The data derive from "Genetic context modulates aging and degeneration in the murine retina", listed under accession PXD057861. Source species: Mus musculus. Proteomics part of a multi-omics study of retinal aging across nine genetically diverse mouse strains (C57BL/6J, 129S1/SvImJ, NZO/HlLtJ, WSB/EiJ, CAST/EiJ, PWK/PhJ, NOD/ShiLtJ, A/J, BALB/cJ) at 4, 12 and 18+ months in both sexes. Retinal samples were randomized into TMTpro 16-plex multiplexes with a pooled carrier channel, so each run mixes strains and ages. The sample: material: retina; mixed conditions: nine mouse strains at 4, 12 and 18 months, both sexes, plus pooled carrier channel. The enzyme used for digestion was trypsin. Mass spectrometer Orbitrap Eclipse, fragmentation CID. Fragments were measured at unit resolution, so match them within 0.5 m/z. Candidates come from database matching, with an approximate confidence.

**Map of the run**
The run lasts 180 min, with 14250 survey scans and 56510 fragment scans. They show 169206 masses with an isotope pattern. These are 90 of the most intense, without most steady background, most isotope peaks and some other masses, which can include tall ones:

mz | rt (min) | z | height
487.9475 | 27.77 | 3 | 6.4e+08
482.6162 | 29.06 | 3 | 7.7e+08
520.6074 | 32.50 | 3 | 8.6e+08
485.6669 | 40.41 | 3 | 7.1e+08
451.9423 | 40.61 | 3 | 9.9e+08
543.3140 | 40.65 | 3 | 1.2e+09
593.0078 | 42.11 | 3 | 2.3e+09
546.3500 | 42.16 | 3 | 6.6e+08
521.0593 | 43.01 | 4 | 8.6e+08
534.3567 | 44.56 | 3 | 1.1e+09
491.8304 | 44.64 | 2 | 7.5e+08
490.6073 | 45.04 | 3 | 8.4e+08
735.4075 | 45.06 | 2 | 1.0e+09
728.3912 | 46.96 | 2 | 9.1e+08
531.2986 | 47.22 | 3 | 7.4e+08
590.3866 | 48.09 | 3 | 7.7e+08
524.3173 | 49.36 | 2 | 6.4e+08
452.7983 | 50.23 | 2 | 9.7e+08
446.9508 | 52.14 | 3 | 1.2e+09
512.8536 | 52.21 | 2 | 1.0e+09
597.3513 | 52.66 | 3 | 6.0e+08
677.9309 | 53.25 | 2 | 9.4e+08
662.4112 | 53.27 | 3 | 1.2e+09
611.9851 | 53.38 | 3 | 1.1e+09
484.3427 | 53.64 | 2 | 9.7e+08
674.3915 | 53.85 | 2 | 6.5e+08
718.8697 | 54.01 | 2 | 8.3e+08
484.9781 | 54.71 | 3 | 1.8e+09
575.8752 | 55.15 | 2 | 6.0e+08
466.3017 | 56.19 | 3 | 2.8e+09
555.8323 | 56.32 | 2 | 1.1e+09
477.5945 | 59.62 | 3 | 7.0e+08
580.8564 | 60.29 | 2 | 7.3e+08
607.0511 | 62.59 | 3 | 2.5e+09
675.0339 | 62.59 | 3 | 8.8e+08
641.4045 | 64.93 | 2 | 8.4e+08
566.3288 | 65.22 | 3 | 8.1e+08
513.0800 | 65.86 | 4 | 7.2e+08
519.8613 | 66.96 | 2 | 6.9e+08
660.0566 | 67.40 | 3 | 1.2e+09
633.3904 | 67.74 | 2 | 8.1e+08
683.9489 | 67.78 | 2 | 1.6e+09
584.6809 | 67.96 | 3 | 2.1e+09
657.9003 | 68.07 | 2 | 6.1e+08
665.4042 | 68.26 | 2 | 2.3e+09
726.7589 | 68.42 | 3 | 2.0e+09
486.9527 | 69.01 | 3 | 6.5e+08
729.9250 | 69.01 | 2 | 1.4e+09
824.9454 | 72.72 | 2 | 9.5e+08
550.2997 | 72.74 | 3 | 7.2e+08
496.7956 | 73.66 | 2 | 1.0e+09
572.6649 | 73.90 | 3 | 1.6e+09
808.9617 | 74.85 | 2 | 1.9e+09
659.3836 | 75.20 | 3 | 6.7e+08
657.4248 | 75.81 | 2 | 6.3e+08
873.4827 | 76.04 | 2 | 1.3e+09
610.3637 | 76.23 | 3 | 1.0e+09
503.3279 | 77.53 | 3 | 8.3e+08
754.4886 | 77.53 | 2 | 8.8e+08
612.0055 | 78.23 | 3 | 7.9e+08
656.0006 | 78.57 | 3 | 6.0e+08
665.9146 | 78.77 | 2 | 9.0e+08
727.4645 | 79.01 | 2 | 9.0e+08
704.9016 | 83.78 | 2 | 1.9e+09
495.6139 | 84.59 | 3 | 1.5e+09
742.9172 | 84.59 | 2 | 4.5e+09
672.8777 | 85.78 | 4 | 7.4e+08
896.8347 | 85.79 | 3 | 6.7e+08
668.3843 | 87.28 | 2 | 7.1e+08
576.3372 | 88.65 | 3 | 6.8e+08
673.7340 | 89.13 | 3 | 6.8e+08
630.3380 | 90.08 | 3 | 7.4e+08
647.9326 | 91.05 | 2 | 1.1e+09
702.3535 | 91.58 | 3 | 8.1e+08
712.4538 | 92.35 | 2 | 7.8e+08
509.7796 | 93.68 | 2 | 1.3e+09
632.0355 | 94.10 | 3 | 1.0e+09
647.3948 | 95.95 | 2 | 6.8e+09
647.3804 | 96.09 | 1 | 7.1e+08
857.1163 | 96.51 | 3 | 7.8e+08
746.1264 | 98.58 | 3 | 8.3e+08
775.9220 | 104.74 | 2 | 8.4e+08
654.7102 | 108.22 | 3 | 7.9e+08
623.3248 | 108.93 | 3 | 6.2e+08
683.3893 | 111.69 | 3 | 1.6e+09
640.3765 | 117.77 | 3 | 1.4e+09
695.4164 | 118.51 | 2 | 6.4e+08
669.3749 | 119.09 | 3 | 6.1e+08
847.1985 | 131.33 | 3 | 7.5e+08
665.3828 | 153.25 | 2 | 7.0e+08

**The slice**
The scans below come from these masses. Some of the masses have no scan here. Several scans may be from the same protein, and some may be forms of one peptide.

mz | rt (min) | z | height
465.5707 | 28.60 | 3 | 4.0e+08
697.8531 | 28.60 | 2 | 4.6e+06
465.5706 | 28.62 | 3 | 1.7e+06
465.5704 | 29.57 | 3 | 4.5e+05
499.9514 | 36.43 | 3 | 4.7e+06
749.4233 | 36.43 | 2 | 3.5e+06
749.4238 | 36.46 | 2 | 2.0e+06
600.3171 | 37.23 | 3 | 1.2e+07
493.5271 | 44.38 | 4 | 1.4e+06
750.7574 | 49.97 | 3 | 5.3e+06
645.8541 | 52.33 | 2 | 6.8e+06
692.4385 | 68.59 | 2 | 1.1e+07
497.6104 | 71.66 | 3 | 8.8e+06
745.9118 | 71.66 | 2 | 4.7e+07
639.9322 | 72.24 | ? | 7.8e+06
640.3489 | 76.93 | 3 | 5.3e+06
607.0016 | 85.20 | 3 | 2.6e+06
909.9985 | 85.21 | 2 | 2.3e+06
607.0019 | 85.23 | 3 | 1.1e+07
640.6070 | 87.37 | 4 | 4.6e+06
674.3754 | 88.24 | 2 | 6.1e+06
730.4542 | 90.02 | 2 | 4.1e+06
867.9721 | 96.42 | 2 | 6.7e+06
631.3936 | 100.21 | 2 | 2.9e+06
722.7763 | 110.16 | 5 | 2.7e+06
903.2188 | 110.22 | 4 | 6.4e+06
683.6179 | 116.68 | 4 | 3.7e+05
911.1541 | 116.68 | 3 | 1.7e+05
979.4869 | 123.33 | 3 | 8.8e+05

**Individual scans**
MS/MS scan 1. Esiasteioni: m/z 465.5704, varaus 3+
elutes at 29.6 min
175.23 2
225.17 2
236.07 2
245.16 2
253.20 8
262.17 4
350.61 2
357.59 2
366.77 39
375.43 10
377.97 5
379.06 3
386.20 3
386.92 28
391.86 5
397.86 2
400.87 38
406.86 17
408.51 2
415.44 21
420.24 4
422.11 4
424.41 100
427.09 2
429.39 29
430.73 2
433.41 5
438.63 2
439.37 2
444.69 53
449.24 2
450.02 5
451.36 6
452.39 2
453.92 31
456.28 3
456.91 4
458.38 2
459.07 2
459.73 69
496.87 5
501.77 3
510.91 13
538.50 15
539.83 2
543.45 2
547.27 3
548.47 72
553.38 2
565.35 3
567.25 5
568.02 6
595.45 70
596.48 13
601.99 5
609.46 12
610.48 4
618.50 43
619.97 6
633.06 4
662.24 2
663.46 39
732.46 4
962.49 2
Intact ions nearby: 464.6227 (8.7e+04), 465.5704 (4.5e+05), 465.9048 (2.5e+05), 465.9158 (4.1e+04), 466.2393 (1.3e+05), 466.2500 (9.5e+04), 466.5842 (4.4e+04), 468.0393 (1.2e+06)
Sequence: (tmtpro)-QDDHGYISR 99%
Annotation:
175.23 y1
375.43 y3
538.50 y4
595.45 y5
732.46 y6
366.77 y6++
424.41 y7++
433.41 b1
548.47 b2
663.46 b3
400.87 b4++
429.39 b5++
510.91 b6++
415.44 y7-H2O++
391.86 b4-H2O++
459.73 parent-H2O+++
596.48 y5 isotope

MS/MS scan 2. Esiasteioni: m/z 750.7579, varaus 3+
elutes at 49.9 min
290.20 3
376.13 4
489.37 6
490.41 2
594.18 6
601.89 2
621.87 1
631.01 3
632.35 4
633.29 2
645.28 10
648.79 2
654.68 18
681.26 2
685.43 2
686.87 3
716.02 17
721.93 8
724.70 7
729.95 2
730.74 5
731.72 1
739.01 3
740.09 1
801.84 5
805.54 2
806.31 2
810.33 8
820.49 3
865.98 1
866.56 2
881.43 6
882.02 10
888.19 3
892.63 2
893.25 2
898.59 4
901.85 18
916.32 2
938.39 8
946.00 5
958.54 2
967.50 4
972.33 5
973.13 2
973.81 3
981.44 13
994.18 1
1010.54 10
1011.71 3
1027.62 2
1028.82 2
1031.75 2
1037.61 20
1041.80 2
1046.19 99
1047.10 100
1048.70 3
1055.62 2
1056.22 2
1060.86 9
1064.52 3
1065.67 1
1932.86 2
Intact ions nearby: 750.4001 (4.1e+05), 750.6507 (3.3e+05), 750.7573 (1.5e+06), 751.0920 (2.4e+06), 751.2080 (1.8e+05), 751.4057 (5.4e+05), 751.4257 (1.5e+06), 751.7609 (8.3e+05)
Sequence: (tmtpro)-AIPVSREEK(tmtpro)PSSAPSS 99%
Annotation:
290.20 y3
632.35 y7
1064.52 y8
881.43 y14++
938.39 y15++
376.13 b1
489.37 b2
594.18 b8++
810.33 b9++
901.85 b11++
601.89 b11+++
631.01 b12+++
981.44 b13++
654.68 b13+++
686.87 b14+++
716.02 b15+++
893.25 b11-H2O++
972.33 b13-H2O++
490.41 b2 isotope
633.29 y7 isotope
1065.67 y8 isotope

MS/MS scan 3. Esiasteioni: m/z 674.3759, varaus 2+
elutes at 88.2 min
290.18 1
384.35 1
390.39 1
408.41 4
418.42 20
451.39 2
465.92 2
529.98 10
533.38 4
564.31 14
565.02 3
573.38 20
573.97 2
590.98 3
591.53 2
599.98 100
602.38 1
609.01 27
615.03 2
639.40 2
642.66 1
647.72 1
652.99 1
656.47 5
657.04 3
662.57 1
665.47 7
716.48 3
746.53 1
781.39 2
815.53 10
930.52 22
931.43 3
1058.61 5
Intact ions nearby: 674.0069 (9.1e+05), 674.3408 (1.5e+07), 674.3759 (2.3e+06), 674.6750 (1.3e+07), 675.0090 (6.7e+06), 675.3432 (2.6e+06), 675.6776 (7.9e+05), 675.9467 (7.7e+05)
Sequence: (tmtpro)-LPSNVDQSAL 99%
Annotation:
533.38 y5
930.52 y9
716.48 b4
815.53 b5
1058.61 b7
390.39 a1
418.42 b1 or y4
665.47 parent-H2O++
931.43 y9 isotope

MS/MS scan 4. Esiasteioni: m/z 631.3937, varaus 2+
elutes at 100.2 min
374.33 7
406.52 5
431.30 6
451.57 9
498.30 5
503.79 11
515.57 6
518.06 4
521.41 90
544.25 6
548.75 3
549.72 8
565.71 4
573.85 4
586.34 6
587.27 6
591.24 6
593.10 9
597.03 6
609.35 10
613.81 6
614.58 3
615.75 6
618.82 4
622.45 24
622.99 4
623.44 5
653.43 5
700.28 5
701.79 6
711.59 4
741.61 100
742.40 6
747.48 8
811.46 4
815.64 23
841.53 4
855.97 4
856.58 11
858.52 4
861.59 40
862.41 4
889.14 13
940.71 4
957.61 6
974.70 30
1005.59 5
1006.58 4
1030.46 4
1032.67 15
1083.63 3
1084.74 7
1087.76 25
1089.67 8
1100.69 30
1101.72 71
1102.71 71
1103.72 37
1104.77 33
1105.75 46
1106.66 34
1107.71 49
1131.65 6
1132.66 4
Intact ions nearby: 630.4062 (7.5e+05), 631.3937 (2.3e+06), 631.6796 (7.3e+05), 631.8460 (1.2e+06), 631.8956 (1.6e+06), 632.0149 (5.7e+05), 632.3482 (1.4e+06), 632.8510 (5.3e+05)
Sequence: (tmtpro)-TDLLNIIR 99%
Annotation:
741.61 y6
856.58 y7
521.41 b2
747.48 b4
861.59 b5
974.70 b6
1087.76 b7
957.61 b6-NH3
622.45 parent-H2O++
862.41 b5 isotope

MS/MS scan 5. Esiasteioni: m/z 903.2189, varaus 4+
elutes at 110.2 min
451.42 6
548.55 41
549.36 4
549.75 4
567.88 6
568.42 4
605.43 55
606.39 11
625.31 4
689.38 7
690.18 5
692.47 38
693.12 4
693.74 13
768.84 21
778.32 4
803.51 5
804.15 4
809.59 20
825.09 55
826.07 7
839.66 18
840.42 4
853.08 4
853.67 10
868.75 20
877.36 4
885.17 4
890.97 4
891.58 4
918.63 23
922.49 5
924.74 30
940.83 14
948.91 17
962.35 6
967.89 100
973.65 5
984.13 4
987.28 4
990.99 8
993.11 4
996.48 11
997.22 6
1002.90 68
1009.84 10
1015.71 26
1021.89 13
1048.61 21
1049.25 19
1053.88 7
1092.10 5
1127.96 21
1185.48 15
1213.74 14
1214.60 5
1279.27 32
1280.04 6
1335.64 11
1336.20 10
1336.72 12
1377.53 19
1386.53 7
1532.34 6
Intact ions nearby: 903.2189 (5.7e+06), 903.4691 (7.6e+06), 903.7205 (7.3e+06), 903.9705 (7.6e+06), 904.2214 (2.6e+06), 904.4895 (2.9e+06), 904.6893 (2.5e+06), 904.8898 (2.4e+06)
Sequence: (tmtpro)-YRLPSNVDQSALSC(cam)SLSADGMLTFSGPK(tmtpro) 99%
Annotation:
451.42 y1
548.55 y2
605.43 y3
692.47 y4
839.66 y5
940.83 y6
1053.88 y7
567.88 b7++
768.84 b11++
825.09 b12++
868.75 b13++
948.91 b14++
1092.10 b17++
1127.96 b18++
1185.48 b19++
1213.74 b20++
1279.27 b21++
1335.64 b22++
1386.53 b23++
1048.61 b16++ or y27+++
549.36 y2 isotope
606.39 y3 isotope

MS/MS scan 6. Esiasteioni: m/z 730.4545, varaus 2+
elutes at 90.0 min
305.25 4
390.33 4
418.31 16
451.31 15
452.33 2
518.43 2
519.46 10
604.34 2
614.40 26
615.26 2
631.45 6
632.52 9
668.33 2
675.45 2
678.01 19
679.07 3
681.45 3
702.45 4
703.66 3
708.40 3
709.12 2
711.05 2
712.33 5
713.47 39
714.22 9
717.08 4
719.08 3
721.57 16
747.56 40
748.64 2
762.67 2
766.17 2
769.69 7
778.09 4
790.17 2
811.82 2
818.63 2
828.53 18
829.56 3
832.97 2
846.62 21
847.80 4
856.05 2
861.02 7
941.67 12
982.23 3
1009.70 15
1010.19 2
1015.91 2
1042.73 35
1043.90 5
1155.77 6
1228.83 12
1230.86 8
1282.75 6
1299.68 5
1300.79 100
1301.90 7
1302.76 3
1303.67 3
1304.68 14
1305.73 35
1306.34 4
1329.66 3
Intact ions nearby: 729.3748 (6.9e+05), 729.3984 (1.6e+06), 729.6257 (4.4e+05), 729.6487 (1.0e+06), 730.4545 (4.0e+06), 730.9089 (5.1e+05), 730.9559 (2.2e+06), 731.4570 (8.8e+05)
Sequence: (tmtpro)-LTLDVYK(tmtpro) 99%
Annotation:
451.31 y1
614.40 y2
713.47 y3
828.53 y4
941.67 y5
1042.73 y6
418.31 b1
519.46 b2
632.52 b3
747.56 b4
846.62 b5
1009.70 b6
390.33 a1
818.63 a5
721.57 parent-H2O++
452.33 y1 isotope
615.26 y2 isotope
748.64 b4 isotope
829.56 y4 isotope
847.80 b5 isotope
1043.90 y6 isotope

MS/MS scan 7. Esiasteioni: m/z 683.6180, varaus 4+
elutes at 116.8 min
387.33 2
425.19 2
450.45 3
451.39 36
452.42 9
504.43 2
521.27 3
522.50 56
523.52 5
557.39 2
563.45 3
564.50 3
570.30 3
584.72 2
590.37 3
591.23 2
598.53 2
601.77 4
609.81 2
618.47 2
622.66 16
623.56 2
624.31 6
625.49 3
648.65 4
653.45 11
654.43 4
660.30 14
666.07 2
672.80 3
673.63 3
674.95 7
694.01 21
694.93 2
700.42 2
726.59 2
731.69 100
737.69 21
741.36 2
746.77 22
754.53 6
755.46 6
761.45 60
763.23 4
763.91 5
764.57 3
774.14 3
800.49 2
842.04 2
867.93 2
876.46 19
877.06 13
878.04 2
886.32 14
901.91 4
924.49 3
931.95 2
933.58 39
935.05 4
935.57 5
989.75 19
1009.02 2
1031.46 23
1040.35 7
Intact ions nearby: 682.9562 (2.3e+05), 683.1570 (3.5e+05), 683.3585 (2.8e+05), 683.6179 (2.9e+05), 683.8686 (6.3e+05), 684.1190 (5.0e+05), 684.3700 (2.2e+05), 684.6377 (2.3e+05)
Sequence: (tmtpro)-FLESHLDDTEPYLLTMAK(tmtpro) 99%
Annotation:
451.39 y1
522.50 y2
653.45 y3
754.53 y4
746.77 b10++
876.46 b12++
989.75 b14++
1031.46 b6 or b15-H2O++
523.52 y2 isotope
654.43 y3 isotope

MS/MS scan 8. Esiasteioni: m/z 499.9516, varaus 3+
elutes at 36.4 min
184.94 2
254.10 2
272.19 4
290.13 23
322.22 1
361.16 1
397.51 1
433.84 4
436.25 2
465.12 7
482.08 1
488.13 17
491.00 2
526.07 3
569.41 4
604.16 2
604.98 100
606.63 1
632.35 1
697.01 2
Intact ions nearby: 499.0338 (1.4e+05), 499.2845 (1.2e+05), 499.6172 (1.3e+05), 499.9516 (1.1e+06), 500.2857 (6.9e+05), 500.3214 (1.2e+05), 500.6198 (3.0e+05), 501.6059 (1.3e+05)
Against scan 2, the neutral mass is about 752.42 Da lighter. Shared peaks include scan 2's y3 and y7. Shifted by that mass, divided by the ion's charge: scan 2's b9++ to 433.84 (b2++ here), b11++ to 526.07 (b4++ here), b13++ to 604.98 (b6++ here).
Sequence: (tmtpro)-EK(tmtpro)PSSAPSS 99%
Annotation:
290.13 y3
361.16 y4
632.35 y7
433.84 b2++
526.07 b4++
569.41 b5++
604.98 b6++
697.01 b8++
272.19 y3-H2O

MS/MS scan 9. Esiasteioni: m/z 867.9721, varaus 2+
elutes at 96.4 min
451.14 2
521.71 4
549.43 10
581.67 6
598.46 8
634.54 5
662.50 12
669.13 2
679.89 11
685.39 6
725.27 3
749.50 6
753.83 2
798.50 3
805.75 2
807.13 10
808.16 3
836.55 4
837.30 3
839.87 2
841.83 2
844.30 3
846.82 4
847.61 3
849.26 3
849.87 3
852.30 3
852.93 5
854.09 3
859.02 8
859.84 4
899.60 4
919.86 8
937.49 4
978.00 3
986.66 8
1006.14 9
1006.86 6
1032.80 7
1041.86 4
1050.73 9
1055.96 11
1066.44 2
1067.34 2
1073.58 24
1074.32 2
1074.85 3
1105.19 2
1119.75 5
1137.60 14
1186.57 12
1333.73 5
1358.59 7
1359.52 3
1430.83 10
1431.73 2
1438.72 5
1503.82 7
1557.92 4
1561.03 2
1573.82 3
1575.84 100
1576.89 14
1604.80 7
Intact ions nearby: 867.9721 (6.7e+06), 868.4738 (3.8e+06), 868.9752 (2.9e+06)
Sequence: (tmtpro)-PFLSSTISPYYR 99%
Annotation:
598.46 y4
685.39 y5
798.50 y6
899.60 y7
986.66 y8
1073.58 y9
1186.57 y10
1333.73 y11
549.43 b2
662.50 b3
749.50 b4
836.55 b5
937.49 b6
1050.73 b7
1137.60 b8
1561.03 b11
1032.80 b7-H2O
1119.75 b8-H2O
634.54 a3
859.02 parent-H2O++

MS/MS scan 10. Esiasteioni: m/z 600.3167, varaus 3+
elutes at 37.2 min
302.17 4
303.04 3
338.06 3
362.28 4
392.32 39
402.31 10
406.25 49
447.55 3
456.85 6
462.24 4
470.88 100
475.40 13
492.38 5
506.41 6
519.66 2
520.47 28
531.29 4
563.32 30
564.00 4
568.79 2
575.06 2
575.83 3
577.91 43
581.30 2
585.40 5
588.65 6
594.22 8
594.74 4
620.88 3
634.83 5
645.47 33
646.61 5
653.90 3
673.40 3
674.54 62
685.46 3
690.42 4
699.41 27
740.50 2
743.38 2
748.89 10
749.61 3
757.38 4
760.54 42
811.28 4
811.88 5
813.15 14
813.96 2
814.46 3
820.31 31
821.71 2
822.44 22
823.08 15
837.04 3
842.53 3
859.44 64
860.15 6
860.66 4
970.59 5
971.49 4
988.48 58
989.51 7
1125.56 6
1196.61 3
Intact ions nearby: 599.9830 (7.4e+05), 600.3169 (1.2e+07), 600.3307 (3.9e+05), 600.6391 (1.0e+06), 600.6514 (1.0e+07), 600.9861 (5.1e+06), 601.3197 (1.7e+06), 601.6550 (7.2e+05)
Sequence: (tmtpro)-GIQAHEVDNEVQR 99%
Annotation:
402.31 y3
531.29 y4
645.47 y5
760.54 y6
859.44 y7
988.48 y8
1125.56 y9
563.32 y9++
1196.61 y10
362.28 b1
475.40 b2
674.54 b4
406.25 b5++
470.88 b6++
520.47 b7++
577.91 b8++
699.41 b10++
748.89 b11++
813.15 b12++
585.40 b3-H2O
646.61 y5 isotope
989.51 y8 isotope

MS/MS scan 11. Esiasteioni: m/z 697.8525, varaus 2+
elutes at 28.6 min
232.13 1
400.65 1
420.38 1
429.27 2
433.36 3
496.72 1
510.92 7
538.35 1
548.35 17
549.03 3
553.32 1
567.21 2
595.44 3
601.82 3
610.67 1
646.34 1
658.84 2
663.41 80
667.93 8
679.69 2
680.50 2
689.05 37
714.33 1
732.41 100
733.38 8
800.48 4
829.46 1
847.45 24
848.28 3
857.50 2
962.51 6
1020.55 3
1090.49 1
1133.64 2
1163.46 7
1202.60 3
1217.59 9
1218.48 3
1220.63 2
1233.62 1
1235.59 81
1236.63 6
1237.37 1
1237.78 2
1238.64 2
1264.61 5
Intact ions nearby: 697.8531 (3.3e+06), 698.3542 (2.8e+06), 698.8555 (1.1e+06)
Same neutral mass as scan 1, in a different charge state. Recurring here: scan 1's b1, b2, b3, b6++, y5 and y6.
Sequence: (tmtpro)-QDDHGYISR 99%
Annotation:
595.44 y5
732.41 y6
847.45 y7
962.51 y8
433.36 b1
548.35 b2
663.41 b3
800.48 b4
857.50 b5
1020.55 b6
510.92 b6++
1133.64 b7
1220.63 b8
646.34 b3-NH3
1202.60 b8-H2O
689.05 parent-H2O++
733.38 y6 isotope
848.28 y7 isotope

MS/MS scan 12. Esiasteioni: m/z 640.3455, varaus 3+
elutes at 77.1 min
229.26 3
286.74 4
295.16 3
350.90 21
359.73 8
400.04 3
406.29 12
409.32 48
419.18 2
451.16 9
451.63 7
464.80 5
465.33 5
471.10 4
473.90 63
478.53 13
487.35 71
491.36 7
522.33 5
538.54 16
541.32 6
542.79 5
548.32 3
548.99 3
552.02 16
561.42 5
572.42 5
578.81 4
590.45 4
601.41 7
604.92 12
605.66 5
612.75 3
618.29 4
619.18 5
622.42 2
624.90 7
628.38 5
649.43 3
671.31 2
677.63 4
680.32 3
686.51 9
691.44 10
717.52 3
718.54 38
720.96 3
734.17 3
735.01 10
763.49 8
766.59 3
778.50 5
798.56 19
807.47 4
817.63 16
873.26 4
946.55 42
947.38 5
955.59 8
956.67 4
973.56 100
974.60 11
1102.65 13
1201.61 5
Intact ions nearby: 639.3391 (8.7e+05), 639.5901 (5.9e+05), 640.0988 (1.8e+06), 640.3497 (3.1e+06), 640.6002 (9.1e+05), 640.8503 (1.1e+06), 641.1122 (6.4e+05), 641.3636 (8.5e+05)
Sequence: (tmtpro)-TPSQVEPLNTEIMR 99%
Annotation:
548.32 y4
649.43 y5
763.49 y6
973.56 y8
487.35 y8++
1102.65 y9
552.02 y9++
1201.61 y10
601.41 y10++
406.29 b1
590.45 b3
718.54 b4
817.63 b5
409.32 b5++
946.55 b6
473.90 b6++
522.33 b7++
686.51 b10++
807.47 b12++
955.59 y8-H2O
478.53 y8-H2O++
572.42 b3-H2O
798.56 b12-H2O++
947.38 b6 isotope
956.67 y8-H2O isotope
974.60 y8 isotope

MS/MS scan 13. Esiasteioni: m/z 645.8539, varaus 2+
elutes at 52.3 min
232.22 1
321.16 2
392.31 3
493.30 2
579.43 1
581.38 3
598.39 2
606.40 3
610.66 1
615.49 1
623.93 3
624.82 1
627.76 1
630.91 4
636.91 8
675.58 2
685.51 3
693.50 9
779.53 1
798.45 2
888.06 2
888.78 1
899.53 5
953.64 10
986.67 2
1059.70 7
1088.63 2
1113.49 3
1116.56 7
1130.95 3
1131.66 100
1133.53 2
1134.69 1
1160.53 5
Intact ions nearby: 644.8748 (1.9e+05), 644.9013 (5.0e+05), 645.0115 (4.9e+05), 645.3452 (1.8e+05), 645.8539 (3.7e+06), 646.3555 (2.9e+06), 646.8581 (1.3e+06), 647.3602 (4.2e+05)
Compared with scan 9, this peptide measures about 444.24 Da lighter. Shared peaks include that scan's y4, y5 and y7. Shifted by that mass: scan 9's b5 to 392.31 (b1 here), b6 to 493.30 (b2 here), b7 to 606.40 (b3 here), b8 to 693.50 (b4 here), b11 to 1116.56 (b7 here).
Sequence: (tmtpro)-STISPYYR 99%
Annotation:
598.39 y4
685.51 y5
899.53 y7
392.31 b1
493.30 b2
606.40 b3
693.50 b4
953.64 b6
1116.56 b7
581.38 y4-NH3
675.58 b4-H2O
636.91 parent-H2O++

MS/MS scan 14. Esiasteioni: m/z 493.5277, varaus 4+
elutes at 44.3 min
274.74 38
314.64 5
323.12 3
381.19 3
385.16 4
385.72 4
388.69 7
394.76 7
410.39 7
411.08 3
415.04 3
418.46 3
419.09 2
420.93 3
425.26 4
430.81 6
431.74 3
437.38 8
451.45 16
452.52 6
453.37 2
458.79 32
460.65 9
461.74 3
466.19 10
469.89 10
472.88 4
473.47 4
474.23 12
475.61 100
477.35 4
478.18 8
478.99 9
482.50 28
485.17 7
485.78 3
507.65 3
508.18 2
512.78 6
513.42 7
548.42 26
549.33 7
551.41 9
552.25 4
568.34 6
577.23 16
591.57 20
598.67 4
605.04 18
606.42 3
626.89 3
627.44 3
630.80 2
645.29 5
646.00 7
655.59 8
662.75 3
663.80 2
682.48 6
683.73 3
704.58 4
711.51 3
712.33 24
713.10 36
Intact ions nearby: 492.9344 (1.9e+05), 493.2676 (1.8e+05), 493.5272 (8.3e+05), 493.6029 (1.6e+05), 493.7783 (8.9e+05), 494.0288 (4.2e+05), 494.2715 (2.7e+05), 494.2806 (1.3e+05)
Sequence: (tmtpro)-FVMHQPHAGNPK(tmtpro) 99%
Annotation:
451.45 y1
548.42 y2
274.74 y2++
577.23 y8++
551.41 b2
682.48 b3
591.57 b7++
655.59 b9++
437.38 b9+++
712.33 b10++
475.61 b10+++
549.33 y2 isotope
552.25 b2 isotope

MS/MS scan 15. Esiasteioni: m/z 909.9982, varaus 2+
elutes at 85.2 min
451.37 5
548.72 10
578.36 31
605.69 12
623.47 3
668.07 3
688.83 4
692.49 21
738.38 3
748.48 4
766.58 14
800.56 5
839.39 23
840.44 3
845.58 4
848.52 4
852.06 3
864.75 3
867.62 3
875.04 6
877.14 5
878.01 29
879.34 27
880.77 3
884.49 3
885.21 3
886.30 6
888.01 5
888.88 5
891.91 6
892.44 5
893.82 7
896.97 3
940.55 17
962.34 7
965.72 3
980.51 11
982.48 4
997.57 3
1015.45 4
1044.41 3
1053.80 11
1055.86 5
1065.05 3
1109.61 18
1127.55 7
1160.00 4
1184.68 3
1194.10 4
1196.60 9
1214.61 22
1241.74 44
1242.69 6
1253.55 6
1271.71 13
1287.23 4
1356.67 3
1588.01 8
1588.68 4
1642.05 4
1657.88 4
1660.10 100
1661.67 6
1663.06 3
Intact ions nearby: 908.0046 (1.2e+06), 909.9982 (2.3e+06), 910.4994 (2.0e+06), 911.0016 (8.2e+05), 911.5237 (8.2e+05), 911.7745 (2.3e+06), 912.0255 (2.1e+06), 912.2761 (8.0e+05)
Relative to scan 5, the neutral mass is about 1790.86 Da lighter. Recurring here: that scan's y1, y3, y4, y5, y6 and y7.
Sequence: (tmtpro)-SADGMLTFSGPK(tmtpro) 99%
Annotation:
451.37 y1
605.69 y3
692.49 y4
839.39 y5
940.55 y6
1053.80 y7
1184.68 y8
1241.74 y9
1356.67 y10
578.36 b3
766.58 b5
879.34 b6
980.51 b7
1127.55 b8
1214.61 b9
1271.71 b10
748.48 b5-H2O
1109.61 b8-H2O
1196.60 b9-H2O
1253.55 b10-H2O
738.38 a5
840.44 y5 isotope
1242.69 y9 isotope

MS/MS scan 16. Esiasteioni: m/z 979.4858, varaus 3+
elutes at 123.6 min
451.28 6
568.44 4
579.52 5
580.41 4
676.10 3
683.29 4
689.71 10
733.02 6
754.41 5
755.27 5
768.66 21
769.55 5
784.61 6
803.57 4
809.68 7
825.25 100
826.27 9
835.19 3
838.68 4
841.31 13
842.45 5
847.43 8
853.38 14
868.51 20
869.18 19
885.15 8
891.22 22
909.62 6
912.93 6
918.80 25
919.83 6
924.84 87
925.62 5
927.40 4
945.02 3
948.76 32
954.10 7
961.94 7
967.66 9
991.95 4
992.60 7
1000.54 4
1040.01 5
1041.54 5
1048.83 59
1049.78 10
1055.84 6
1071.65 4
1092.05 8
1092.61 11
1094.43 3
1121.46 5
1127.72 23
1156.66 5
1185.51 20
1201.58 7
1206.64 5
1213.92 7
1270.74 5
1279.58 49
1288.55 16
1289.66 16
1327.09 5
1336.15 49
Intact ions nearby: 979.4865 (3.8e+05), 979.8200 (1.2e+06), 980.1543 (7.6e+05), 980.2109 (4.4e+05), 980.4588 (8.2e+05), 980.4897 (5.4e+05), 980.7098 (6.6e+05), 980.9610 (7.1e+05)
Against scan 5, this peptide measures about 673.41 Da lighter. Shared peaks include scan 5's b11++, b12++, b13++, b14++, b17++, b18++, b19++ and b21++.
Sequence: (tmtpro)-YRLPSNVDQSALSC(cam)SLSADGMLTF 99%
Annotation:
683.29 y6
754.41 y7
841.31 y8
1041.54 y10
1201.58 y11
1288.55 y12
689.71 b9++
768.66 b11++
825.25 b12++
868.51 b13++
948.76 b14++
1048.83 b16++
1092.05 b17++
1127.72 b18++
1185.51 b19++
1279.58 b21++
1336.15 b22++
842.45 y8 isotope

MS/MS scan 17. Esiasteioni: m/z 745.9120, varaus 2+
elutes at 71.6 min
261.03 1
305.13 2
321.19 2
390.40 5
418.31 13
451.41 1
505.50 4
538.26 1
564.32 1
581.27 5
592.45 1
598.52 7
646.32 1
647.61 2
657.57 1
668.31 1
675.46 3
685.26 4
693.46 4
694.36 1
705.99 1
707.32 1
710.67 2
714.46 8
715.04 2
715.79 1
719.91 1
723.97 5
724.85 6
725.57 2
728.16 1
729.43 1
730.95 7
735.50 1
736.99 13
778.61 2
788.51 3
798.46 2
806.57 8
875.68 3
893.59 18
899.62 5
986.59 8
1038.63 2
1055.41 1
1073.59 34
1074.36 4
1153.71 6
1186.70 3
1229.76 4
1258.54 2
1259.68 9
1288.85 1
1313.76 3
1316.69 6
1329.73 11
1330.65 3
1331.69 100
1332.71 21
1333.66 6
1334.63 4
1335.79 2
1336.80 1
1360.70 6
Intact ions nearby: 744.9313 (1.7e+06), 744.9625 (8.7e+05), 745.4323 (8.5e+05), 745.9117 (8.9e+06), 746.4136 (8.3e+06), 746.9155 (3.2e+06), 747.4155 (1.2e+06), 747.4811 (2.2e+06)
Relative to scan 13, this peptide measures about 200.12 Da heavier. Recurring here: scan 13's y4, y5 and y7. Moved by the same mass: scan 13's b1 to 592.45 (b3 here), b2 to 693.46 (b4 here), b3 to 806.57 (b5 here), b4 to 893.59 (b6 here), b6 to 1153.71 (b8 here).
Sequence: (tmtpro)-LSSTISPYYR 99%
Annotation:
598.52 y4
685.26 y5
798.46 y6
899.62 y7
986.59 y8
1073.59 y9
418.31 b1
505.50 b2
592.45 b3
693.46 b4
806.57 b5
893.59 b6
1153.71 b8
1316.69 b9
581.27 y4-NH3
675.46 b4-H2O
788.51 b5-H2O
875.68 b6-H2O
390.40 a1
778.61 a5
736.99 parent-H2O++
694.36 b4 isotope

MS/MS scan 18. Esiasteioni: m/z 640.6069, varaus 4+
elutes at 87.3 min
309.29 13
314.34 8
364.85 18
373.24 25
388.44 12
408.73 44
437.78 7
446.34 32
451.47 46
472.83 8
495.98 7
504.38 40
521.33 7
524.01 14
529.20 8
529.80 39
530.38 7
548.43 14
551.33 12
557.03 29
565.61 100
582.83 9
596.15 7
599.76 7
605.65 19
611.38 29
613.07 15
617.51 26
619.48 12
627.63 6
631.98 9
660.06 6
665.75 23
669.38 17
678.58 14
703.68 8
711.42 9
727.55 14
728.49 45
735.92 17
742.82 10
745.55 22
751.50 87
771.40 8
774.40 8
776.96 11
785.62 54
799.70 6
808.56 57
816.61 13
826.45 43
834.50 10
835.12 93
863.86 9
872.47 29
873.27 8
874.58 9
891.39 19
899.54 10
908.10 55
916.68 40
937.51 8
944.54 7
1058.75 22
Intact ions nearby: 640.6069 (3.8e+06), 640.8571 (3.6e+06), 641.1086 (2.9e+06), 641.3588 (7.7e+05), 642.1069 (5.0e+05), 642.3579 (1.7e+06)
Sequence: (tmtpro)-AQIQAQNPSIDVVYYNK(tmtpro) 99%
Annotation:
451.47 y1
565.61 y2
728.49 y3
364.85 y3++
446.34 y4++
495.98 y5++
751.50 y10++
808.56 y11++
872.47 y12++
908.10 y13++
504.38 b2
617.51 b3
745.55 b4
816.61 b5
944.54 b6
1058.75 b7
678.58 b10++
735.92 b11++
785.62 b12++
835.12 b13++
916.68 b14++
548.43 y2-NH3
874.58 y4-NH3
727.55 b4-H2O
613.07 b9-H2O++

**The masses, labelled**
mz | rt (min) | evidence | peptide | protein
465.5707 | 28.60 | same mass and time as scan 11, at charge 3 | (tmtpro)-QDDHGYISR | Cryaa
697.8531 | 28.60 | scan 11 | (tmtpro)-QDDHGYISR | Cryaa
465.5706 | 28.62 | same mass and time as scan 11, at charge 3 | (tmtpro)-QDDHGYISR | Cryaa
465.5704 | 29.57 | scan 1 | (tmtpro)-QDDHGYISR | Cryaa
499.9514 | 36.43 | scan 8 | (tmtpro)-EK(tmtpro)PSSAPSS | Cryaa
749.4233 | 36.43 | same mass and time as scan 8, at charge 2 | (tmtpro)-EK(tmtpro)PSSAPSS | Cryaa
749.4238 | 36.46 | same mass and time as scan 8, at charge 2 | (tmtpro)-EK(tmtpro)PSSAPSS | Cryaa
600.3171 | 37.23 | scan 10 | (tmtpro)-GIQAHEVDNEVQR | Abca8a
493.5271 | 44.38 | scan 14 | (tmtpro)-FVMHQPHAGNPK(tmtpro) | Cryaa
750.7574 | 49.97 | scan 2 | (tmtpro)-AIPVSREEK(tmtpro)PSSAPSS | Cryaa
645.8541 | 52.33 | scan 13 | (tmtpro)-STISPYYR | Cryaa
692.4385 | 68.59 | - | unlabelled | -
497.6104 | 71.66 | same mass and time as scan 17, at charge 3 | (tmtpro)-LSSTISPYYR | Cryaa
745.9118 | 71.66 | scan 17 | (tmtpro)-LSSTISPYYR | Cryaa
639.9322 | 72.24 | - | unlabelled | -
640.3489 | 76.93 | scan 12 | (tmtpro)-TPSQVEPLNTEIMR | Abca8a (or a close relative)
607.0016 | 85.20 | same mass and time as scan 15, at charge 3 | (tmtpro)-SADGMLTFSGPK(tmtpro) | Cryaa
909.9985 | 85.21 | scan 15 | (tmtpro)-SADGMLTFSGPK(tmtpro) | Cryaa
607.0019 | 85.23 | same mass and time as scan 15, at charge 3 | (tmtpro)-SADGMLTFSGPK(tmtpro) | Cryaa
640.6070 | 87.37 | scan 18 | (tmtpro)-AQIQAQNPSIDVVYYNK(tmtpro) | Sfxn3
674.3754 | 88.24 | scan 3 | (tmtpro)-LPSNVDQSAL | Cryaa
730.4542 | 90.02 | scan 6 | (tmtpro)-LTLDVYK(tmtpro) | Abca8a
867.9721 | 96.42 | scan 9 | (tmtpro)-PFLSSTISPYYR | Cryaa
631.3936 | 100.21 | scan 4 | (tmtpro)-TDLLNIIR | Terf2
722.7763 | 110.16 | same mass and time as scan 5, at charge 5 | (tmtpro)-YRLPSNVDQSALSC(cam)SLSADGMLTFSGPK(tmtpro) | Cryaa
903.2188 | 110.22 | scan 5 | (tmtpro)-YRLPSNVDQSALSC(cam)SLSADGMLTFSGPK(tmtpro) | Cryaa
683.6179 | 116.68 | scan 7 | (tmtpro)-FLESHLDDTEPYLLTMAK(tmtpro) | Terf2
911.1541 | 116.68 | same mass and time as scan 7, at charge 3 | (tmtpro)-FLESHLDDTEPYLLTMAK(tmtpro) | Terf2
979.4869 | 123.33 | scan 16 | (tmtpro)-YRLPSNVDQSALSC(cam)SLSADGMLTF | Cryaa

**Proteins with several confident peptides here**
- Scans 1, 2, 3, 5, 8, 9, 11, 13, 14, 15, 16 and 17: 11 peptides of Alpha-crystallin A chain (Cryaa, P24622). These scans cover residues 38-49, 70-81, 127-135, 141-168 and 181-196 of its 196 residues.
- Scans 4 and 7: 2 peptides of Telomeric repeat-binding factor 2 (Terf2, O35144). These scans cover residues 238-245 and 269-286 of its 541 residues.
- Scans 6, 10 and 12: 3 peptides of ABC-type organic anion transporter ABCA8A (Abca8a, Q8K442). These scans cover residues 500-506, 585-597 and 1520-1533 of its 1620 residues. 1 of the peptides could also come from a close relative.